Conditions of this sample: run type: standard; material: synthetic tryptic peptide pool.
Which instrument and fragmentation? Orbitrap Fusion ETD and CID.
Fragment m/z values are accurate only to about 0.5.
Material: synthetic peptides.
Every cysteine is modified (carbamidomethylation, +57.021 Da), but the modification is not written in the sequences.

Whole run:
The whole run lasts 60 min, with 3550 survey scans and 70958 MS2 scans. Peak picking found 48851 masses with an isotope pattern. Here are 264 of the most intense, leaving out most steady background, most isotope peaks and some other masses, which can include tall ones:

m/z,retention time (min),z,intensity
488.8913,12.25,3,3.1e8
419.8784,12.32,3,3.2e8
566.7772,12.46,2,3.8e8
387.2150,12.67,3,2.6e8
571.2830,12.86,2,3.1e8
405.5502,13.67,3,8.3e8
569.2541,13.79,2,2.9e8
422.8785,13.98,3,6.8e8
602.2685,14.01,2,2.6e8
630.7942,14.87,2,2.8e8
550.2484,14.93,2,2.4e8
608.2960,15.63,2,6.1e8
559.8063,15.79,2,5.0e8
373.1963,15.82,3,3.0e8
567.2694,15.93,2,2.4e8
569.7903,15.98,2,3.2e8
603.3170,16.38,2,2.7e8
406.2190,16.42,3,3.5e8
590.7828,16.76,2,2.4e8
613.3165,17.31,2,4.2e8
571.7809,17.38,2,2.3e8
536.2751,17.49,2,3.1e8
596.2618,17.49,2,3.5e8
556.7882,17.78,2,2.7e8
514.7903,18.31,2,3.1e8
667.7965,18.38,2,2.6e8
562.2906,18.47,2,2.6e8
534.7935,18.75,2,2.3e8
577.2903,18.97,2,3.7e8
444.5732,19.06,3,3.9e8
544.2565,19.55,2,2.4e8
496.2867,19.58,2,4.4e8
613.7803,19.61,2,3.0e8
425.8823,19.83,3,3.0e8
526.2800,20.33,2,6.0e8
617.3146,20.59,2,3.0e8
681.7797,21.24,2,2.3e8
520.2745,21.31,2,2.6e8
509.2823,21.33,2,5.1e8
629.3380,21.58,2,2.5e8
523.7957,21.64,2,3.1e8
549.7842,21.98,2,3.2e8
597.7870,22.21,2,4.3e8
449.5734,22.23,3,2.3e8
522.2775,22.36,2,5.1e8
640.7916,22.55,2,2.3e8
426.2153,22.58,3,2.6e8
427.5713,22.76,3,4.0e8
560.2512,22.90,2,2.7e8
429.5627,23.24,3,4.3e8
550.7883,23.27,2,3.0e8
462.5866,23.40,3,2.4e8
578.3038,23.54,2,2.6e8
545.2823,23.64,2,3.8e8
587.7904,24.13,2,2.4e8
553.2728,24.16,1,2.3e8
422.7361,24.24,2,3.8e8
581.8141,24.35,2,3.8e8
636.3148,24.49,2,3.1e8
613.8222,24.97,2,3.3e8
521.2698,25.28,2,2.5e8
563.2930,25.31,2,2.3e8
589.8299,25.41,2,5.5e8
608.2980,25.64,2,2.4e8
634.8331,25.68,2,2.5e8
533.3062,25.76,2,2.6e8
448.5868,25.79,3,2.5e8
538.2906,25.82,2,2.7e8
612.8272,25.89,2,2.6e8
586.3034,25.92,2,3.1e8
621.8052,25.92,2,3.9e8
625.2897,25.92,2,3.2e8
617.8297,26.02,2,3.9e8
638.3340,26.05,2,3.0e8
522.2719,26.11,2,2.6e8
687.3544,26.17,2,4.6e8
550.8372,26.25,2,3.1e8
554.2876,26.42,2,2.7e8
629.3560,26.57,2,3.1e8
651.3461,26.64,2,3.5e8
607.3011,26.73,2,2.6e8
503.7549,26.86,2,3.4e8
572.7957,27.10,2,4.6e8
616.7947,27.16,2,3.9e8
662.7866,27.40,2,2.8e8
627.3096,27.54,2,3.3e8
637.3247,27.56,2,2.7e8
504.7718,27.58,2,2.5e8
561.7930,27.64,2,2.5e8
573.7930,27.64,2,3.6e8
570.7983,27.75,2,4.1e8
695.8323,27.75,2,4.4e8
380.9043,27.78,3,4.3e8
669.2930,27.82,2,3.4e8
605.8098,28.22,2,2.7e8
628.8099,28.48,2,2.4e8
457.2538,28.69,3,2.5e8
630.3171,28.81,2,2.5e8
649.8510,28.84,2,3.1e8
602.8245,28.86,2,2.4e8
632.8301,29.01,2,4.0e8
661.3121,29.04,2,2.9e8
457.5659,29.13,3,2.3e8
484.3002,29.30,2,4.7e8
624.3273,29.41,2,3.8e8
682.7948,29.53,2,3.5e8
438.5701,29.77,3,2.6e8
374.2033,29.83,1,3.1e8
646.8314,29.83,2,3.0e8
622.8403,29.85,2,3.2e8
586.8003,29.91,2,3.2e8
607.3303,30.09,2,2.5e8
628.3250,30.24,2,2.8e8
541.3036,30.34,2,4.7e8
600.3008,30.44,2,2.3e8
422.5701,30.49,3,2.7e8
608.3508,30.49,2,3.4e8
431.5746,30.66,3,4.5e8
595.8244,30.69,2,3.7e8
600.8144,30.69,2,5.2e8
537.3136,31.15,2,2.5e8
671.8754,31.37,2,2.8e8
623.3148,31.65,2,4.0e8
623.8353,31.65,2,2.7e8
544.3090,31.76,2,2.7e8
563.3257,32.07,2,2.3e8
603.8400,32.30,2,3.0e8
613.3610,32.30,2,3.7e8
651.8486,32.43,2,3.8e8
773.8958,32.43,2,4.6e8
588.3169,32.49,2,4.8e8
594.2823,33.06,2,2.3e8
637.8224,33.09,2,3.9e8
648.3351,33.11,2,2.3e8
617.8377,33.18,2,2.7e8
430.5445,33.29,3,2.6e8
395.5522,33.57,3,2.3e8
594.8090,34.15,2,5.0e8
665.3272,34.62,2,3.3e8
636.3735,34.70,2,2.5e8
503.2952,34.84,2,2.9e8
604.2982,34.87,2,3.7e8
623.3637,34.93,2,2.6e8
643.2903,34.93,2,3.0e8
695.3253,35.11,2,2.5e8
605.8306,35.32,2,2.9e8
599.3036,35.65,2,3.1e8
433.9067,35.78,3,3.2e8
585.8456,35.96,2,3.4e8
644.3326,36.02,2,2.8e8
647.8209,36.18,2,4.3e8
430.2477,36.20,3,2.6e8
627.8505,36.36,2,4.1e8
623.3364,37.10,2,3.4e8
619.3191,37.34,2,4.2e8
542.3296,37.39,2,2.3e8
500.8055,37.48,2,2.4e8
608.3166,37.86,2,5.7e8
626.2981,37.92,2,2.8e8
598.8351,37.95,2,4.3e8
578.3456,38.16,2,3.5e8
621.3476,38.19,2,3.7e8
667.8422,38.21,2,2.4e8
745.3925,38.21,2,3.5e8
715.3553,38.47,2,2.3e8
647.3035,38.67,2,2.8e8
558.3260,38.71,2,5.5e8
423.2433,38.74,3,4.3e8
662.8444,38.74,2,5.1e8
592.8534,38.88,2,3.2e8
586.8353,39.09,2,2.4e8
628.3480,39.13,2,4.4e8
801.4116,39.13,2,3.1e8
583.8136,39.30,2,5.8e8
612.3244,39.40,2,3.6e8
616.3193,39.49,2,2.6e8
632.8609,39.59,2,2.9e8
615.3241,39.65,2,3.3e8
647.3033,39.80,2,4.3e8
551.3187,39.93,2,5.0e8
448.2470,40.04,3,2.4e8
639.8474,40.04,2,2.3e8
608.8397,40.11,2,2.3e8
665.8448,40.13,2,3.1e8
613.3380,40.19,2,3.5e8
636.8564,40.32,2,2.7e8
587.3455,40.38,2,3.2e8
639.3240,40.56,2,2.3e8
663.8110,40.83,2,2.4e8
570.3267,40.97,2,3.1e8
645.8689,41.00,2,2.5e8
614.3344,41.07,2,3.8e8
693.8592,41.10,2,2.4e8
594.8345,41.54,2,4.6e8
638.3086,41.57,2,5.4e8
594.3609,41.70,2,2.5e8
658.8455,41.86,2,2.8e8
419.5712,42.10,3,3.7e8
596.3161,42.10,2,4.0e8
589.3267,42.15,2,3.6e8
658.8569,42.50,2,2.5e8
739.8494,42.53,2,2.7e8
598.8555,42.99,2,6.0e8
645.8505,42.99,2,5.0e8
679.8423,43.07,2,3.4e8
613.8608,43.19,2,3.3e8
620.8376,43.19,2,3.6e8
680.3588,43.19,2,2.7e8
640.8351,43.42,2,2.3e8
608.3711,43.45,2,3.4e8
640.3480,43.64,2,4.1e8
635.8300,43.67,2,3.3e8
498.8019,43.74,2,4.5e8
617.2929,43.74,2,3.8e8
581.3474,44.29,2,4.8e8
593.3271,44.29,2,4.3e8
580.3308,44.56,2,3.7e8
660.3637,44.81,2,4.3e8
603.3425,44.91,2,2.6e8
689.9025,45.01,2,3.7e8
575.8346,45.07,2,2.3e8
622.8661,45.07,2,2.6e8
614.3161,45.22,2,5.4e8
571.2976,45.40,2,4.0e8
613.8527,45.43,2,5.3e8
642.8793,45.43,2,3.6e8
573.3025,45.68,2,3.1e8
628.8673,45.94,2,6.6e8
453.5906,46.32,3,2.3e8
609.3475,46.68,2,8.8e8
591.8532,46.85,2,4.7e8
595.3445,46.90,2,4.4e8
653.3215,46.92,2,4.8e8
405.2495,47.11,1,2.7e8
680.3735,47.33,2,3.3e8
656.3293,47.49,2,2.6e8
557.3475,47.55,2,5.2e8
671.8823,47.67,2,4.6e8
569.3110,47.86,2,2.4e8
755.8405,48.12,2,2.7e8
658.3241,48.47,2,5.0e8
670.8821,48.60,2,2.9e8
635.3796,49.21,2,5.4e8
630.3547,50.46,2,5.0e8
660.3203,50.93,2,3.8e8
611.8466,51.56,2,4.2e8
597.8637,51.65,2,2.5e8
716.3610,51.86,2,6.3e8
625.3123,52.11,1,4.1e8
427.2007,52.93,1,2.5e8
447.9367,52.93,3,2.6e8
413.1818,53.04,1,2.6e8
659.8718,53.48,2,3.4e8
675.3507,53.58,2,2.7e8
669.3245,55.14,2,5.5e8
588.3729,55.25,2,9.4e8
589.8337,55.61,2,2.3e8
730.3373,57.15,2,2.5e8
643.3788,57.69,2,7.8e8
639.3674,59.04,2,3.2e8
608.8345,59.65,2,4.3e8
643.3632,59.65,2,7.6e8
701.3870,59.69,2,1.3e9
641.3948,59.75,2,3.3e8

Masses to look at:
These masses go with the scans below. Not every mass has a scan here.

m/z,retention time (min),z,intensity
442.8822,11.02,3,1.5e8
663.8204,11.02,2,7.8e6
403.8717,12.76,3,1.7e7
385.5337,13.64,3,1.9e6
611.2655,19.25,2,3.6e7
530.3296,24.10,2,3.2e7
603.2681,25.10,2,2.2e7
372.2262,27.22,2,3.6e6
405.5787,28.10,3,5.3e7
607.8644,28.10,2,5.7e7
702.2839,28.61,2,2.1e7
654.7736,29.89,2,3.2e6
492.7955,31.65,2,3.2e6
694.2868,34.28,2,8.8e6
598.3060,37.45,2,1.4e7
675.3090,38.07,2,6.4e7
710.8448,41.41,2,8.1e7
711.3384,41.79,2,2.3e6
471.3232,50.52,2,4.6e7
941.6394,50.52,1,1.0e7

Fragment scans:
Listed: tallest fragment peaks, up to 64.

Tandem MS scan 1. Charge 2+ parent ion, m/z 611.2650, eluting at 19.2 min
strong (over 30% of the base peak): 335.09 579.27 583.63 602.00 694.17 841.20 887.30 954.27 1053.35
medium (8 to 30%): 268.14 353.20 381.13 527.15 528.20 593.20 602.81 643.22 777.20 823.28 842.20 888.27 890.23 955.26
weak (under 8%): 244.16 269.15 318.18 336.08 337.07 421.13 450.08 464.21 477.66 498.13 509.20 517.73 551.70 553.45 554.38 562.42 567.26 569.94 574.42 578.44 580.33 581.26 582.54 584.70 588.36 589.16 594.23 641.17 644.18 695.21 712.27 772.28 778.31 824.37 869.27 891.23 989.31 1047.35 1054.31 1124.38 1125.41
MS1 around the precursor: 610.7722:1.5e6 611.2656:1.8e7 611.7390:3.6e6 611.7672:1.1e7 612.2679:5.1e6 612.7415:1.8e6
Match: PAVIM(ox)DEDCR (99%)
Assignments:
335.09 y2 +CR
450.08 y3 +D
579.27 y4 +E
694.17 y5 +D
841.20 y6 +M(ox)
421.13 y6 2+
954.27 y7 +I
477.66 y7 2+
1053.35 y8 +V
527.15 y8 2+
1124.38 y9 +A
268.14 b3 +PAV
381.13 b4 +I
528.20 b5 +M(ox)
643.22 b6 +D
772.28 b7 +E
887.30 b8 +D
1047.35 b9 +C
823.28 y6-H2O
869.27 b8-H2O
353.20 a4
602.00 parent-H2O 2+
580.33 y4 isotope
644.18 b6 isotope
695.21 y5 isotope
824.37 y6-H2O isotope
842.20 y6 isotope
888.27 b8 isotope
955.26 y7 isotope
1054.31 y8 isotope
1125.41 y9 isotope

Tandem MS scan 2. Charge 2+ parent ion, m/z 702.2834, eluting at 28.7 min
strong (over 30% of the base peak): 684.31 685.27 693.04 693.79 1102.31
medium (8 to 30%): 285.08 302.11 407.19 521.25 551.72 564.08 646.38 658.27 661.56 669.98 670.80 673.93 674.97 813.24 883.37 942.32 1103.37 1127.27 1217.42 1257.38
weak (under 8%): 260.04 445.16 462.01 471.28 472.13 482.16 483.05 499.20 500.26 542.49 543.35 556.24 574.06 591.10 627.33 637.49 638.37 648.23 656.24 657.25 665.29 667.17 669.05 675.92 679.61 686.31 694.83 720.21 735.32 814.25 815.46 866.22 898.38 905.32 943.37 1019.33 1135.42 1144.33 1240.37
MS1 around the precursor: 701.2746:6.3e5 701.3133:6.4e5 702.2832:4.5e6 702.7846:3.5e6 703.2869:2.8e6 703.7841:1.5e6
Match: WDCEEYNM(ox)IK (99%)
Assignments:
260.04 y2 +IK
407.19 y3 +M(ox)
521.25 y4 +N
684.31 y5 +Y
813.24 y6 +E
942.32 y7 +E
1102.31 y8 +C
551.72 y8 2+
1217.42 y9 +D
302.11 b2 +WD
462.01 b3 +C
591.10 b4 +E
720.21 b5 +E
883.37 b6 +Y
1144.33 b8 +NM(ox)
1257.38 b9 +I
285.08 b2-NH3
1127.27 b8-NH3
1240.37 b9-NH3
693.04 parent-H2O 2+
685.27 y5 isotope
814.25 y6 isotope
943.37 y7 isotope
1103.37 y8 isotope

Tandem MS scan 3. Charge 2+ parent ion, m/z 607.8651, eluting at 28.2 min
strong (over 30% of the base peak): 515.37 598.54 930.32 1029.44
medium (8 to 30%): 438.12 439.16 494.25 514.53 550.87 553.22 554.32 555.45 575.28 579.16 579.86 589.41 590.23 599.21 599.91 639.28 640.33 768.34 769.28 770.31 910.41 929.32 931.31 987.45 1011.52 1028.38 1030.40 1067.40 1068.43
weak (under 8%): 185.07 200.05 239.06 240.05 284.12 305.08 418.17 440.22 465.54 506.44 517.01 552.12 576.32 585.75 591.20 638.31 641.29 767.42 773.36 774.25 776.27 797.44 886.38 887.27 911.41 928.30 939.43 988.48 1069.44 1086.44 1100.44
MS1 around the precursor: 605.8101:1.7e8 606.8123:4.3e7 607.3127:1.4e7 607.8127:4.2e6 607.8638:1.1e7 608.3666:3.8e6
Match: NLTIRAGALTGK (99%)
Assignments:
305.08 y3 +TGK
418.17 y4 +L
773.36 y8
886.38 y9 +I
987.45 y10 +T
494.25 y10 2+
550.87 y11 2+ +L
797.44 b8
910.41 b9 +L
1011.52 b10 +T
200.05 a2
598.54 parent-H2O 2+
911.41 b9 isotope
988.48 y10 isotope

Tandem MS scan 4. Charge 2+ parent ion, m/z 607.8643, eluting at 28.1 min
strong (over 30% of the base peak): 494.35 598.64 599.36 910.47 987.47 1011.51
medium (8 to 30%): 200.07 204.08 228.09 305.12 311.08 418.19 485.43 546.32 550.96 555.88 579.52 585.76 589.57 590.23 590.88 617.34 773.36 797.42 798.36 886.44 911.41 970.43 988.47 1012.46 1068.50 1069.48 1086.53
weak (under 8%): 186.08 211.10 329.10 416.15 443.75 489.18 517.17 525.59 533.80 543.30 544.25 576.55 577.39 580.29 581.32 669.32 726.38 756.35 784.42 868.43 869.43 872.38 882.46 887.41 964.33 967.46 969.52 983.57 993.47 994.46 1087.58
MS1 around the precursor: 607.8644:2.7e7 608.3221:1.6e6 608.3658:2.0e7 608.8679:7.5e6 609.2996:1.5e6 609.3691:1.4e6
The same precursor as scan 3 and at about the same time. Recurring here: that scan's b10, y3, y4, y8, y9, y10, y10 2+ and y11 2+.
Match: NLTIRAGALTGK (99%)
Assignments:
204.08 y2 +GK
305.12 y3 +T
418.19 y4 +L
489.18 y5 +A
546.32 y6 +G
617.34 y7 +A
773.36 y8 +R
886.44 y9 +I
443.75 y9 2+
987.47 y10 +T
494.35 y10 2+
550.96 y11 2+ +L
228.09 b2 +NL
329.10 b3 +T
669.32 b6 +IRA
726.38 b7 +G
797.42 b8 +A
910.47 b9 +L
1011.51 b10 +T
1068.50 b11 +G
186.08 y2-H2O
756.35 y8-NH3
868.43 y9-H2O
869.43 y9-NH3
969.52 y10-H2O
970.43 y10-NH3
485.43 y10-H2O 2+
211.10 b2-NH3
311.08 b3-H2O
581.32 b5-NH3
993.47 b10-H2O
200.07 a2
882.46 a9
983.57 a10
598.64 parent-H2O 2+
798.36 b8 isotope
887.41 y9 isotope
911.41 b9 isotope
988.47 y10 isotope
1012.46 b10 isotope
1069.48 b11 isotope

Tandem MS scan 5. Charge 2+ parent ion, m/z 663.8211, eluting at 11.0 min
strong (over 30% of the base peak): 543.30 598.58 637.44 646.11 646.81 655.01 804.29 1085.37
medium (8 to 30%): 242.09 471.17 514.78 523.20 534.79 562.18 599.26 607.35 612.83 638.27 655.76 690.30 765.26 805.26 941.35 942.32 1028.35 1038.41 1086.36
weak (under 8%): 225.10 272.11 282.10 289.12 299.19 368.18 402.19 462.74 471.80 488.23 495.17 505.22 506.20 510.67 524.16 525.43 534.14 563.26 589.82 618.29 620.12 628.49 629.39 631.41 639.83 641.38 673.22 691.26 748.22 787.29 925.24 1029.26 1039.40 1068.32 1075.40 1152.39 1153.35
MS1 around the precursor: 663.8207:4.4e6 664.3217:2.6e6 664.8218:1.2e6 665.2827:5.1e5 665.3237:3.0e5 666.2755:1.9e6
Match: LQGSHNQCLNR (99%)
Assignments:
289.12 y2 +NR
402.19 y3 +L
562.18 y4 +C
690.30 y5 +Q
804.29 y6 +N
941.35 y7 +H
471.17 y7 2+
1028.35 y8 +S
514.78 y8 2+
1085.37 y9 +G
543.30 y9 2+
607.35 y10 2+ +Q
242.09 b2 +LQ
299.19 b3 +G
523.20 b5 +SH
765.26 b7 +NQ
925.24 b8 +C
1038.41 b9 +L
1152.39 b10 +N
272.11 y2-NH3
673.22 y5-NH3
787.29 y6-NH3
1068.32 y9-NH3
225.10 b2-NH3
282.10 b3-NH3
368.18 b4-H2O
505.22 b5-H2O
620.12 b6-NH3
748.22 b7-NH3
495.17 a5
655.01 parent-H2O 2+
655.76 parent-NH3 2+
524.16 b5 isotope
563.26 y4 isotope
691.26 y5 isotope
805.26 y6 isotope
942.32 y7 isotope
1029.26 y8 isotope
1039.40 b9 isotope
1086.36 y9 isotope
1153.35 b10 isotope

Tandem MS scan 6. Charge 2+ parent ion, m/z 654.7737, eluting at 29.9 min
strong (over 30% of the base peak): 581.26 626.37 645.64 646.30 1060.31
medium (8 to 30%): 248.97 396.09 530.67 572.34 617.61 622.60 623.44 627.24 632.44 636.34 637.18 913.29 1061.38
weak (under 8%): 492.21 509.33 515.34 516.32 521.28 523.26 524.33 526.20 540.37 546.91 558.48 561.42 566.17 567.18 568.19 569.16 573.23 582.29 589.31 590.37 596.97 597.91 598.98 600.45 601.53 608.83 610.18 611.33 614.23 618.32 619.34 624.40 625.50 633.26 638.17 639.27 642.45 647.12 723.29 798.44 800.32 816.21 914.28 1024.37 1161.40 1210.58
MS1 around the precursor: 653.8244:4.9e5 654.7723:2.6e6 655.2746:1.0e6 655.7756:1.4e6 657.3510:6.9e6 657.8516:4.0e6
Match: M(ox)HEEQELFTE (90%); alternatively MH(ox)EEQELFTE (5%)
Localization is not certain.
Assignments (top candidate):
248.97 y2 +TE
396.09 y3 +F
1024.37 y8
800.32 b6
913.29 b7 +L
1060.31 b8 +F
530.67 b8 2+
572.34 y9-H2O 2+ or b9-H2O 2+
581.26 y9 2+ or b9 2+
645.64 parent-H2O 2+
914.28 b7 isotope
1061.38 b8 isotope

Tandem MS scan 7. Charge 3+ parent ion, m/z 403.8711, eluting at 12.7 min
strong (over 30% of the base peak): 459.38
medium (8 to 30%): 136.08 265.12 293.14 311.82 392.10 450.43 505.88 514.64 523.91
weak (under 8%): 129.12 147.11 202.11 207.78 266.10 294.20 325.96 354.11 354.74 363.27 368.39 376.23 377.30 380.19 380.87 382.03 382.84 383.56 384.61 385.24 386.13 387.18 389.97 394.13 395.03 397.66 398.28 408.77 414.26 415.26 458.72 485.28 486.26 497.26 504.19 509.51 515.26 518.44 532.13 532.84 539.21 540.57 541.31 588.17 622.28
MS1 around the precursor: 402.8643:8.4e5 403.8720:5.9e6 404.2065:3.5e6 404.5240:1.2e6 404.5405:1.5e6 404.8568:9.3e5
Match: YETGHHAPGLK (99%)
Assignments:
414.26 y4
485.28 y5 +A
622.28 y6 +H
311.82 y6 2+
380.19 y7 2+ +H
459.38 y9 2+ +TG
523.91 y10 2+ +E
293.14 b2 +YE
363.27 b6 2+
450.43 y9-H2O 2+
376.23 b3-H2O
265.12 a2
136.08 Imm-Y
415.26 y4 isotope
486.26 y5 isotope

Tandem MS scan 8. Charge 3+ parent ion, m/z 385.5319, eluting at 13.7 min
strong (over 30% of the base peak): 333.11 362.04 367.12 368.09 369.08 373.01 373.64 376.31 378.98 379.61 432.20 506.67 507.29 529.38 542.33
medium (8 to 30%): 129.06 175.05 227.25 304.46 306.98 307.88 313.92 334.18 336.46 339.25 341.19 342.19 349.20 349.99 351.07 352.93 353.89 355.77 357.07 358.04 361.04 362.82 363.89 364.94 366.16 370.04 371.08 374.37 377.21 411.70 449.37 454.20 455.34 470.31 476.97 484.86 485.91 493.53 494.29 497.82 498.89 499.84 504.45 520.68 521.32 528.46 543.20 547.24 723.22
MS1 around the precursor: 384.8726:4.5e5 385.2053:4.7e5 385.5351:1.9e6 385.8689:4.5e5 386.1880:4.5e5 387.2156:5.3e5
Match: EGSASPPEKPR (40%); alternatively none of these (60%)
Assignments:
175.05 y1 +R
529.38 y4 +EKP
362.04 y6 2+ +PP
484.86 y9 2+ +SAS
432.20 b5
313.92 y5 2+ or b7 2+
379.61 parent-H2O 3+

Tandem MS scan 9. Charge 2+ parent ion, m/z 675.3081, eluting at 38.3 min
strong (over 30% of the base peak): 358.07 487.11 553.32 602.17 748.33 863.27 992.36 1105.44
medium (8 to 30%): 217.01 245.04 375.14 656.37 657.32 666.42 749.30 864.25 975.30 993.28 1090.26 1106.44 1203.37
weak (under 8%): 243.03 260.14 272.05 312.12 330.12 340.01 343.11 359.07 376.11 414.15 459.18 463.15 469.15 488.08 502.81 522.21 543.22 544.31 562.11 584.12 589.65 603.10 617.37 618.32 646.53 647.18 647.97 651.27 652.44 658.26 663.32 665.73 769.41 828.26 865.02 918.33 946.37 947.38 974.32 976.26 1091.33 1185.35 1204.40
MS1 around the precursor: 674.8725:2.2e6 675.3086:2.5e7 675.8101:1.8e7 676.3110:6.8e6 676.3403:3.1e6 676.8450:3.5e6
Match: DELEDPEFDIK (99%)
Assignments:
260.14 y2 +IK
375.14 y3 +D
522.21 y4 +F
651.27 y5 +E
748.33 y6 +P
863.27 y7 +D
992.36 y8 +E
1105.44 y9 +L
553.32 y9 2+
245.04 b2 +DE
358.07 b3 +L
487.11 b4 +E
602.17 b5 +D
828.26 b7 +PE
975.30 b8 +F
1090.26 b9 +D
1203.37 b10 +I
243.03 y2-NH3
974.32 y8-H2O
340.01 b3-H2O
469.15 b4-H2O
584.12 b5-H2O
1185.35 b10-H2O
217.01 a2
330.12 a3
459.18 a4
666.42 parent-H2O 2+
359.07 b3 isotope
376.11 y3 isotope
488.08 b4 isotope
603.10 b5 isotope
749.30 y6 isotope
864.25 y7 isotope
976.26 b8 isotope
993.28 y8 isotope
1091.33 b9 isotope
1106.44 y9 isotope
1204.40 b10 isotope

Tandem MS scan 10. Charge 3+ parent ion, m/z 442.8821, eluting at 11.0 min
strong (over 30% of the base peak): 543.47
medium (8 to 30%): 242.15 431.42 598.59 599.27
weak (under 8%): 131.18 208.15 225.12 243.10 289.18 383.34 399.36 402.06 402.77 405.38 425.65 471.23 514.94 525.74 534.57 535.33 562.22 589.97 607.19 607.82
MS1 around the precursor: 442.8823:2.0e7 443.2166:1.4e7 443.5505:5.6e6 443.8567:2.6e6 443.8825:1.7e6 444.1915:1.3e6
The same neutral mass as scan 5, in a different charge state and at about the same time. Shared peaks include that scan's b2, y4, y7 2+, y9 2+ and y10 2+.
Match: LQGSHNQCLNR (99%)
Assignments:
562.22 y4
402.77 y6 2+ +NQ
471.23 y7 2+ +H
543.47 y9 2+ +GS
607.19 y10 2+ +Q
405.38 y10 3+
242.15 b2 +LQ
225.12 b2-NH3
598.59 y10-H2O 2+ or y10-NH3 2+

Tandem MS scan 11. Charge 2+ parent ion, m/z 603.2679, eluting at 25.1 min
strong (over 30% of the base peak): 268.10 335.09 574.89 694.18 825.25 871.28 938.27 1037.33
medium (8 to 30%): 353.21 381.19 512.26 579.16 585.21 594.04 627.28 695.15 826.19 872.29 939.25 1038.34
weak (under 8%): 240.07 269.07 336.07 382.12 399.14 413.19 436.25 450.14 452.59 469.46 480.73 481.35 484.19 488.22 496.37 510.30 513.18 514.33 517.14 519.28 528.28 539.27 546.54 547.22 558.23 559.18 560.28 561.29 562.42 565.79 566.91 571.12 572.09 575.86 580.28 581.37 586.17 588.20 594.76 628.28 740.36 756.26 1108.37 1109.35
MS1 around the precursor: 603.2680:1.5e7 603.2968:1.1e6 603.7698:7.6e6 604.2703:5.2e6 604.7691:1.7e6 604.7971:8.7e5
Compared with scan 1, the neutral mass is about 15.99 Da lighter. The peaks in common include scan 1's b3, b4, y2, y3, y4 and y5. Shifted by that mass: that scan's b5 to 512.26, b6 to 627.28, b7 to 756.26, b8 to 871.28, y6 to 825.25.
Match: PAVIMDEDCR (99%)
Assignments:
335.09 y2 +CR
450.14 y3 +D
579.16 y4 +E
694.18 y5 +D
825.25 y6 +M
938.27 y7 +I
1037.33 y8 +V
519.28 y8 2+
1108.37 y9 +A
268.10 b3 +PAV
381.19 b4 +I
512.26 b5 +M
627.28 b6 +D
756.26 b7 +E
871.28 b8 +D
240.07 a3
353.21 a4
484.19 a5
594.04 parent-H2O 2+
382.12 b4 isotope
513.18 b5 isotope
580.28 y4 isotope
628.28 b6 isotope
695.15 y5 isotope
826.19 y6 isotope
872.29 b8 isotope
939.25 y7 isotope
1038.34 y8 isotope
1109.35 y9 isotope

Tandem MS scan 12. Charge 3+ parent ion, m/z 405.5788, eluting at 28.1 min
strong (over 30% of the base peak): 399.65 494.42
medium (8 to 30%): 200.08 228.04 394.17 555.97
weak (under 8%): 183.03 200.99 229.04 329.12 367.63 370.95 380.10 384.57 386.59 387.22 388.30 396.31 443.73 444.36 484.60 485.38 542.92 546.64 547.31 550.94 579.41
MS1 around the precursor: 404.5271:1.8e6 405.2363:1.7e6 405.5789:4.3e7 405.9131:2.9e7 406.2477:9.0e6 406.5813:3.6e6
Same neutral mass as scan 4, in a different charge state and at about the same time. Shared peaks include that scan's b2, y9 2+, y10 2+ and y11 2+.
Match: NLTIRAGALTGK (99%)
Assignments:
387.22 y8 2+
443.73 y9 2+ +I
494.42 y10 2+ +T
550.94 y11 2+ +L
228.04 b2 +NL
485.38 y10-H2O 2+
200.08 a2

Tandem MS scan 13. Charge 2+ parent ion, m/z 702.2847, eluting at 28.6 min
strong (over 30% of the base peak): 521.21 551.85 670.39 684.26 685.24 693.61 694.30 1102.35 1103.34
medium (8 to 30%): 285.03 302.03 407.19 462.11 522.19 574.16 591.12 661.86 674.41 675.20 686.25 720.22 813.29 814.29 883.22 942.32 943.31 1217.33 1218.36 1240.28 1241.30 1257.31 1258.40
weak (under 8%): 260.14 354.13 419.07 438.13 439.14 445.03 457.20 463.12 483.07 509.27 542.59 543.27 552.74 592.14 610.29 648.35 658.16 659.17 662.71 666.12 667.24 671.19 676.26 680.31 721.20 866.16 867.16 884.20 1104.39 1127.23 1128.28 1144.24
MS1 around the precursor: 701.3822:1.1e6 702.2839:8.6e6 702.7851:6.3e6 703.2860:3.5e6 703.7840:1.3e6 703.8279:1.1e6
The same precursor as scan 2 and at about the same time. The peaks in common include that scan's y3, y4, y5, y6, y7, y8, y8 2+ and y9.
Match: WDCEEYNM(ox)IK (99%)
Assignments:
260.14 y2 +IK
407.19 y3 +M(ox)
521.21 y4 +N
684.26 y5 +Y
813.29 y6 +E
942.32 y7 +E
1102.35 y8 +C
551.85 y8 2+
1217.33 y9 +D
302.03 b2 +WD
462.11 b3 +C
591.12 b4 +E
720.22 b5 +E
883.22 b6 +Y
1144.24 b8 +NM(ox)
1257.31 b9 +I
667.24 y5-NH3
285.03 b2-NH3
445.03 b3-NH3
866.16 b6-NH3
1127.23 b8-NH3
1240.28 b9-NH3
693.61 parent-H2O 2+
463.12 b3 isotope
522.19 y4 isotope
814.29 y6 isotope
867.16 b6-NH3 isotope
884.20 b6 isotope
943.31 y7 isotope
1103.34 y8 isotope
1218.36 y9 isotope

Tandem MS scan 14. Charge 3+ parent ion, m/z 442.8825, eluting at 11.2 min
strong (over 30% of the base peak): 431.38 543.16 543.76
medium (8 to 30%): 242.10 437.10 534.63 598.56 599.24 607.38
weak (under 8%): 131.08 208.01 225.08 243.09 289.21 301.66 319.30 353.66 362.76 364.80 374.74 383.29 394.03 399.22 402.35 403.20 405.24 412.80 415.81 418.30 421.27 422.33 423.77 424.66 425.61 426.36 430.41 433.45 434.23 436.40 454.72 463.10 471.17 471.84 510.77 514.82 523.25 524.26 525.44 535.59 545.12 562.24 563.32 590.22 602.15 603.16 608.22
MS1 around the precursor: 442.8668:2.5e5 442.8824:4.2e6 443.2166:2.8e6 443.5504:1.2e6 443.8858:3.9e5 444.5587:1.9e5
Same precursor as scan 10 and at about the same time. Shared peaks include scan 10's b2, y4, y7 2+, y9 2+ and y10 2+.
Match: LQGSHNQCLNR (99%)
Assignments:
402.35 y3 +LNR
562.24 y4 +C
471.17 y7 2+ +HNQ
514.82 y8 2+ +S
543.16 y9 2+ +G
607.38 y10 2+ +Q
242.10 b2 +LQ
225.08 b2-NH3
534.63 y9-H2O 2+ or y9-NH3 2+
598.56 y10-H2O 2+ or y10-NH3 2+
437.10 parent-H2O 3+
403.20 y3 isotope
563.32 y4 isotope

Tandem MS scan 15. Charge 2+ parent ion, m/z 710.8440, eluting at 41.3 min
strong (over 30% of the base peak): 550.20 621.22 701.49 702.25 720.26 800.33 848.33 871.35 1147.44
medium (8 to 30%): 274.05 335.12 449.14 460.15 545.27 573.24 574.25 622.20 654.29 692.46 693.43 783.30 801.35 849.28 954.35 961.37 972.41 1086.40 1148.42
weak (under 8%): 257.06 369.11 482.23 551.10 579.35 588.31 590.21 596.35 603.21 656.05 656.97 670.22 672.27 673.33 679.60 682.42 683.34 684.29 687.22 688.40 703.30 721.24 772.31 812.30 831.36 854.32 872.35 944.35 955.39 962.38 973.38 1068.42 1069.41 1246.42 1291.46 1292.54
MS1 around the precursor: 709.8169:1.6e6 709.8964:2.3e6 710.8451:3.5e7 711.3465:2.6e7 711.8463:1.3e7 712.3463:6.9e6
Match: LCWLQVATNCR (99%)
Assignments:
335.12 y2 +CR
449.14 y3 +N
550.20 y4 +T
621.22 y5 +A
720.26 y6 +V
848.33 y7 +Q
961.37 y8 +L
1147.44 y9 +W
654.29 y10 2+ +C
274.05 b2 +LC
460.15 b3 +W
573.24 b4 +L
800.33 b6 +QV
871.35 b7 +A
972.41 b8 +T
1086.40 b9 +N
1246.42 b10 +C
603.21 y5-H2O
831.36 y7-NH3
257.06 b2-NH3
684.29 b5-NH3
783.30 b6-NH3
854.32 b7-NH3
954.35 b8-H2O
1068.42 b9-H2O
1069.41 b9-NH3
545.27 a4
673.33 a5
772.31 a6
701.49 parent-H2O 2+
551.10 y4 isotope
622.20 y5 isotope
721.24 y6 isotope
801.35 b6 isotope
849.28 y7 isotope
872.35 b7 isotope
962.38 y8 isotope
973.38 b8 isotope
1148.42 y9 isotope

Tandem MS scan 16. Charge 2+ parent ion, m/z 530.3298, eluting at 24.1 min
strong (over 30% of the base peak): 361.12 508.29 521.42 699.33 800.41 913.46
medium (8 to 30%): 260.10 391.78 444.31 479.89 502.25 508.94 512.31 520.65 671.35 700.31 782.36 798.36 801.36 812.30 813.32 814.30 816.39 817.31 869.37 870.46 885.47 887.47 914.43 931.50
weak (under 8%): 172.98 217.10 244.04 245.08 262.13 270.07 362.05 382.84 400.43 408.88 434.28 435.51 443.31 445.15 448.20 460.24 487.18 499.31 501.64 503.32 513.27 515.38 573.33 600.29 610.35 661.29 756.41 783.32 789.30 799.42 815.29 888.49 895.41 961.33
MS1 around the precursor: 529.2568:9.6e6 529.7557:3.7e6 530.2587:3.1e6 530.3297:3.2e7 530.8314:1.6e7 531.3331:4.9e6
Match: TAASRLVTLK (99%)
Assignments:
260.10 y2 +LK
361.12 y3 +T
460.24 y4 +V
573.33 y5 +L
816.39 y7 +SR
408.88 y7 2+
887.47 y8 +A
444.31 y8 2+
479.89 y9 2+ +A
172.98 b2 +TA
244.04 b3 +A
487.18 b5 +SR
600.29 b6 +L
699.33 b7 +V
800.41 b8 +T
913.46 b9 +L
798.36 y7-H2O
869.37 y8-H2O
782.36 b8-H2O
895.41 b9-H2O
671.35 a7
885.47 a9
521.42 parent-H2O 2+
362.05 y3 isotope
700.31 b7 isotope
801.36 b8 isotope
888.49 y8 isotope
914.43 b9 isotope

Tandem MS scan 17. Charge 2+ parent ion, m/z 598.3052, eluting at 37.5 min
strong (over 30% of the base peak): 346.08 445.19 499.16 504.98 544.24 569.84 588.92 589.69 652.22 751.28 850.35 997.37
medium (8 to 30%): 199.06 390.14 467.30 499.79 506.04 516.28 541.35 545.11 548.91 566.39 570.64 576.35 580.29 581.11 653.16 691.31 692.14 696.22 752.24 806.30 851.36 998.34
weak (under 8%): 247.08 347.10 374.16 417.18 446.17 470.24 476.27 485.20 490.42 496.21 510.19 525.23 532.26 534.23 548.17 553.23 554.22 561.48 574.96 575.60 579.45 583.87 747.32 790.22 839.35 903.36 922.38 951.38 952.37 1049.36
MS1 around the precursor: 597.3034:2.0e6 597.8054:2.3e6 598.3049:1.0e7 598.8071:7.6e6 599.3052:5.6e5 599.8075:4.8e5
Match: VVM(ox)VVFDNEK (99%)
Assignments:
390.14 y3 +NEK
504.98 y4 +D
652.22 y5 +F
751.28 y6 +V
850.35 y7 +V
997.37 y8 +M(ox)
499.16 y8 2+
548.91 y9 2+ +V
199.06 b2 +VV
346.08 b3 +M(ox)
445.19 b4 +V
544.24 b5 +V
691.31 b6 +F
806.30 b7 +D
1049.36 b9 +NE
903.36 b8-NH3
417.18 a4
516.28 a5
588.92 parent-H2O 2+
446.17 b4 isotope
506.04 y4 isotope
545.11 b5 isotope
653.16 y5 isotope
692.14 b6 isotope
752.24 y6 isotope
851.36 y7 isotope
998.34 y8 isotope

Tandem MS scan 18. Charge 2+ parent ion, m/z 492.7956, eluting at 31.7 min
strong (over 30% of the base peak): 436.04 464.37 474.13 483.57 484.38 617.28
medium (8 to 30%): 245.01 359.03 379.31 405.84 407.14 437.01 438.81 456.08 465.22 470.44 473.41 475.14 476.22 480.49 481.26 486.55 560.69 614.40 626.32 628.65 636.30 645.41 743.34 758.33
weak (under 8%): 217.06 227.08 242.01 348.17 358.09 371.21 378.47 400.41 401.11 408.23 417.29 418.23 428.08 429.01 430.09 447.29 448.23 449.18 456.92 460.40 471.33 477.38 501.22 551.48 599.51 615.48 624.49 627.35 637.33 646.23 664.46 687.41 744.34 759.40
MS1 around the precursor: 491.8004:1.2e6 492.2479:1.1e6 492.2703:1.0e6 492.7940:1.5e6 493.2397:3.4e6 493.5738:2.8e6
Match: IQEIAALAR (98%)
Assignments:
359.03 y3 +LAR
501.22 y5 +AA
614.40 y6 +I
743.34 y7 +E
436.04 y8 2+ +Q
242.01 b2 +IQ
371.21 b3 +E
626.32 b6 +IAA
483.57 parent-H2O 2+
615.48 y6 isotope
627.35 b6 isotope
744.34 y7 isotope

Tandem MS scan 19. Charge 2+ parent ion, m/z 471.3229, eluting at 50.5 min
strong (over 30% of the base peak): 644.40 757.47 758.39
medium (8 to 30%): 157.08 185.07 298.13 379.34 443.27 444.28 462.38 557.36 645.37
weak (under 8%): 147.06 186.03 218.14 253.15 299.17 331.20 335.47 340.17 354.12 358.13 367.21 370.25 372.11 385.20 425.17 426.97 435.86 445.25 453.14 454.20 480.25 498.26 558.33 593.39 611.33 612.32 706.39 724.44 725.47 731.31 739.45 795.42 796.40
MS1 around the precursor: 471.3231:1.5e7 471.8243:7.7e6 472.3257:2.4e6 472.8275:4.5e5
Match: IASLLLAKL (95%)
Assignments:
331.20 y3 +AKL
444.28 y4 +L
557.36 y5 +L
757.47 y7 +SL
379.34 y7 2+
185.07 b2 +IA
385.20 b4 +SL
498.26 b5 +L
611.33 b6 +L
367.21 b4-H2O
480.25 b5-H2O
157.08 a2
462.38 parent-H2O 2+
445.25 y4 isotope
558.33 y5 isotope
612.32 b6 isotope
758.39 y7 isotope

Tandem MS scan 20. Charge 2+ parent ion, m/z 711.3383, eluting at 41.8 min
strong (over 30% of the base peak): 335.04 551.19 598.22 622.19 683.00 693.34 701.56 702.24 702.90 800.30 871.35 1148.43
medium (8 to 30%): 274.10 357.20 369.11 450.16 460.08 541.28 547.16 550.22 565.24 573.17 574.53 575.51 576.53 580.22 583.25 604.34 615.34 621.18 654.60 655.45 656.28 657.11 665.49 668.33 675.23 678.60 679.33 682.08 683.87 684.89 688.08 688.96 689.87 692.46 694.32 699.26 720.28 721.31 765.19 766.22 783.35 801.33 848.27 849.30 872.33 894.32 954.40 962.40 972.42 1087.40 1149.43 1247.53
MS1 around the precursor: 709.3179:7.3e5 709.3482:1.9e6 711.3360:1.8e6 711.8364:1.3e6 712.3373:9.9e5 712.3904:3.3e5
Compared with scan 15, the neutral mass is about 0.99 Da heavier. Recurring here: scan 15's b2, b3, b4, b6, b7, b8 and y2.
Match: LCWLQVATN(deam)CR (99%)
Assignments:
335.04 y2 +CR
450.16 y3 +N(deam)
551.19 y4 +T
622.19 y5 +A
721.31 y6 +V
849.30 y7 +Q
962.40 y8 +L
1148.43 y9 +W
274.10 b2 +LC
460.08 b3 +W
573.17 b4 +L
800.30 b6 +QV
871.35 b7 +A
972.42 b8 +T
1087.40 b9 +N(deam)
1247.53 b10 +C
783.35 b6-NH3
954.40 b8-H2O
702.24 parent-H2O 2+
801.33 b6 isotope
872.33 b7 isotope
1149.43 y9 isotope

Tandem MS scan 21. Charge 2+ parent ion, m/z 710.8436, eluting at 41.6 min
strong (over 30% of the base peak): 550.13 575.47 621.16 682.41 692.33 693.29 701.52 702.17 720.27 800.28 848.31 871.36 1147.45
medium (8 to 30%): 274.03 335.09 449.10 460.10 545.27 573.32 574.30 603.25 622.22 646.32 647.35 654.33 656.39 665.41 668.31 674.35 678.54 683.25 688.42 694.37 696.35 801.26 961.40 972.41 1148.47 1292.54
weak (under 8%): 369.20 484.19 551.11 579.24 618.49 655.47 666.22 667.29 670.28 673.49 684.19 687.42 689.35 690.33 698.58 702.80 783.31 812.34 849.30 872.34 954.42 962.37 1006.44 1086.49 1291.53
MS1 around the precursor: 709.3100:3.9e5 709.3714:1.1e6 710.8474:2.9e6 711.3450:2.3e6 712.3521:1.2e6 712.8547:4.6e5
The same precursor as scan 15 and at about the same time. The peaks in common include scan 15's y3, y4, y5, y6, y7, y8, y9 and y10 2+.
Match: LCWLQVATNCR (99%)
Assignments:
335.09 y2 +CR
449.10 y3 +N
550.13 y4 +T
621.16 y5 +A
720.27 y6 +V
848.31 y7 +Q
961.40 y8 +L
1147.45 y9 +W
574.30 y9 2+
654.33 y10 2+ +C
274.03 b2 +LC
460.10 b3 +W
573.32 b4 +L
800.28 b6 +QV
871.36 b7 +A
972.41 b8 +T
1086.49 b9 +N
603.25 y5-H2O
783.31 b6-NH3
954.42 b8-H2O
545.27 a4
701.52 parent-H2O 2+
551.11 y4 isotope
622.22 y5 isotope
801.26 b6 isotope
849.30 y7 isotope
872.34 b7 isotope
962.37 y8 isotope
1148.47 y9 isotope

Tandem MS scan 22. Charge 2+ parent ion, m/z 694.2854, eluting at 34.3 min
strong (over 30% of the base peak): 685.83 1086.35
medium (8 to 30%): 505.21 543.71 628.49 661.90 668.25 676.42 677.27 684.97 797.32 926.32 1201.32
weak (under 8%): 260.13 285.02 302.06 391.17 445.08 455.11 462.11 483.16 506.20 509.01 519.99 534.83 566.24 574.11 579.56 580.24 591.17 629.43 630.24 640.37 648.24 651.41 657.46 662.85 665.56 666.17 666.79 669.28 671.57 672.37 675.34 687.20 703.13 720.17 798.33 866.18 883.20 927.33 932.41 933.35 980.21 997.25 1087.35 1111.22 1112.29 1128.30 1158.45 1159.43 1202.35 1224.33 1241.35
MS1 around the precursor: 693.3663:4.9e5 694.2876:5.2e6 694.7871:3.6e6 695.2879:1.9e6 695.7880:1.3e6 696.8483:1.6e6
Relative to scan 2, this peptide measures about 16.00 Da lighter. Shared peaks include that scan's b2, b3, b4, b5, b6 and y2. Moved by the same mass: that scan's b8 to 1128.30, b9 to 1241.35, y3 to 391.17, y4 to 505.21, y5 to 668.25.
Match: WDCEEYNMIK (99%)
Assignments:
260.13 y2 +IK
391.17 y3 +M
505.21 y4 +N
668.25 y5 +Y
797.32 y6 +E
926.32 y7 +E
1086.35 y8 +C
543.71 y8 2+
1201.32 y9 +D
302.06 b2 +WD
462.11 b3 +C
591.17 b4 +E
720.17 b5 +E
883.20 b6 +Y
997.25 b7 +N
1128.30 b8 +M
1241.35 b9 +I
980.21 b7-NH3
1111.22 b8-NH3
1224.33 b9-NH3
684.97 parent-H2O 2+
506.20 y4 isotope
669.28 y5 isotope
798.33 y6 isotope
927.33 y7 isotope
1087.35 y8 isotope
1112.29 b8-NH3 isotope
1202.35 y9 isotope

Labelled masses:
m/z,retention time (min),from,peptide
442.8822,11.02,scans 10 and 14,LQGSHNQCLNR
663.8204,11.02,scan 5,LQGSHNQCLNR
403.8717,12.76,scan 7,YETGHHAPGLK
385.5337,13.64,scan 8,EGSASPPEKPR (only a guess)
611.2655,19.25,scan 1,PAVIM(ox)DEDCR
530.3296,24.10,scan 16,TAASRLVTLK
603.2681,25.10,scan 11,PAVIMDEDCR
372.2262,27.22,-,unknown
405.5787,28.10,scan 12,NLTIRAGALTGK
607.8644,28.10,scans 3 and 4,NLTIRAGALTGK
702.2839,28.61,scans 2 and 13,WDCEEYNM(ox)IK
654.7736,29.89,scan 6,M(ox)HEEQELFTE (site uncertain)
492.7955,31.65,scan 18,IQEIAALAR
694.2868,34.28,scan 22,WDCEEYNMIK
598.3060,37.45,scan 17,VVM(ox)VVFDNEK
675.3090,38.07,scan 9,DELEDPEFDIK
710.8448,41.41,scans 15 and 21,LCWLQVATNCR
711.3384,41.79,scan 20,LCWLQVATN(deam)CR
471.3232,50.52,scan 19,IASLLLAKL
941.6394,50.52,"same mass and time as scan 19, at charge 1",IASLLLAKL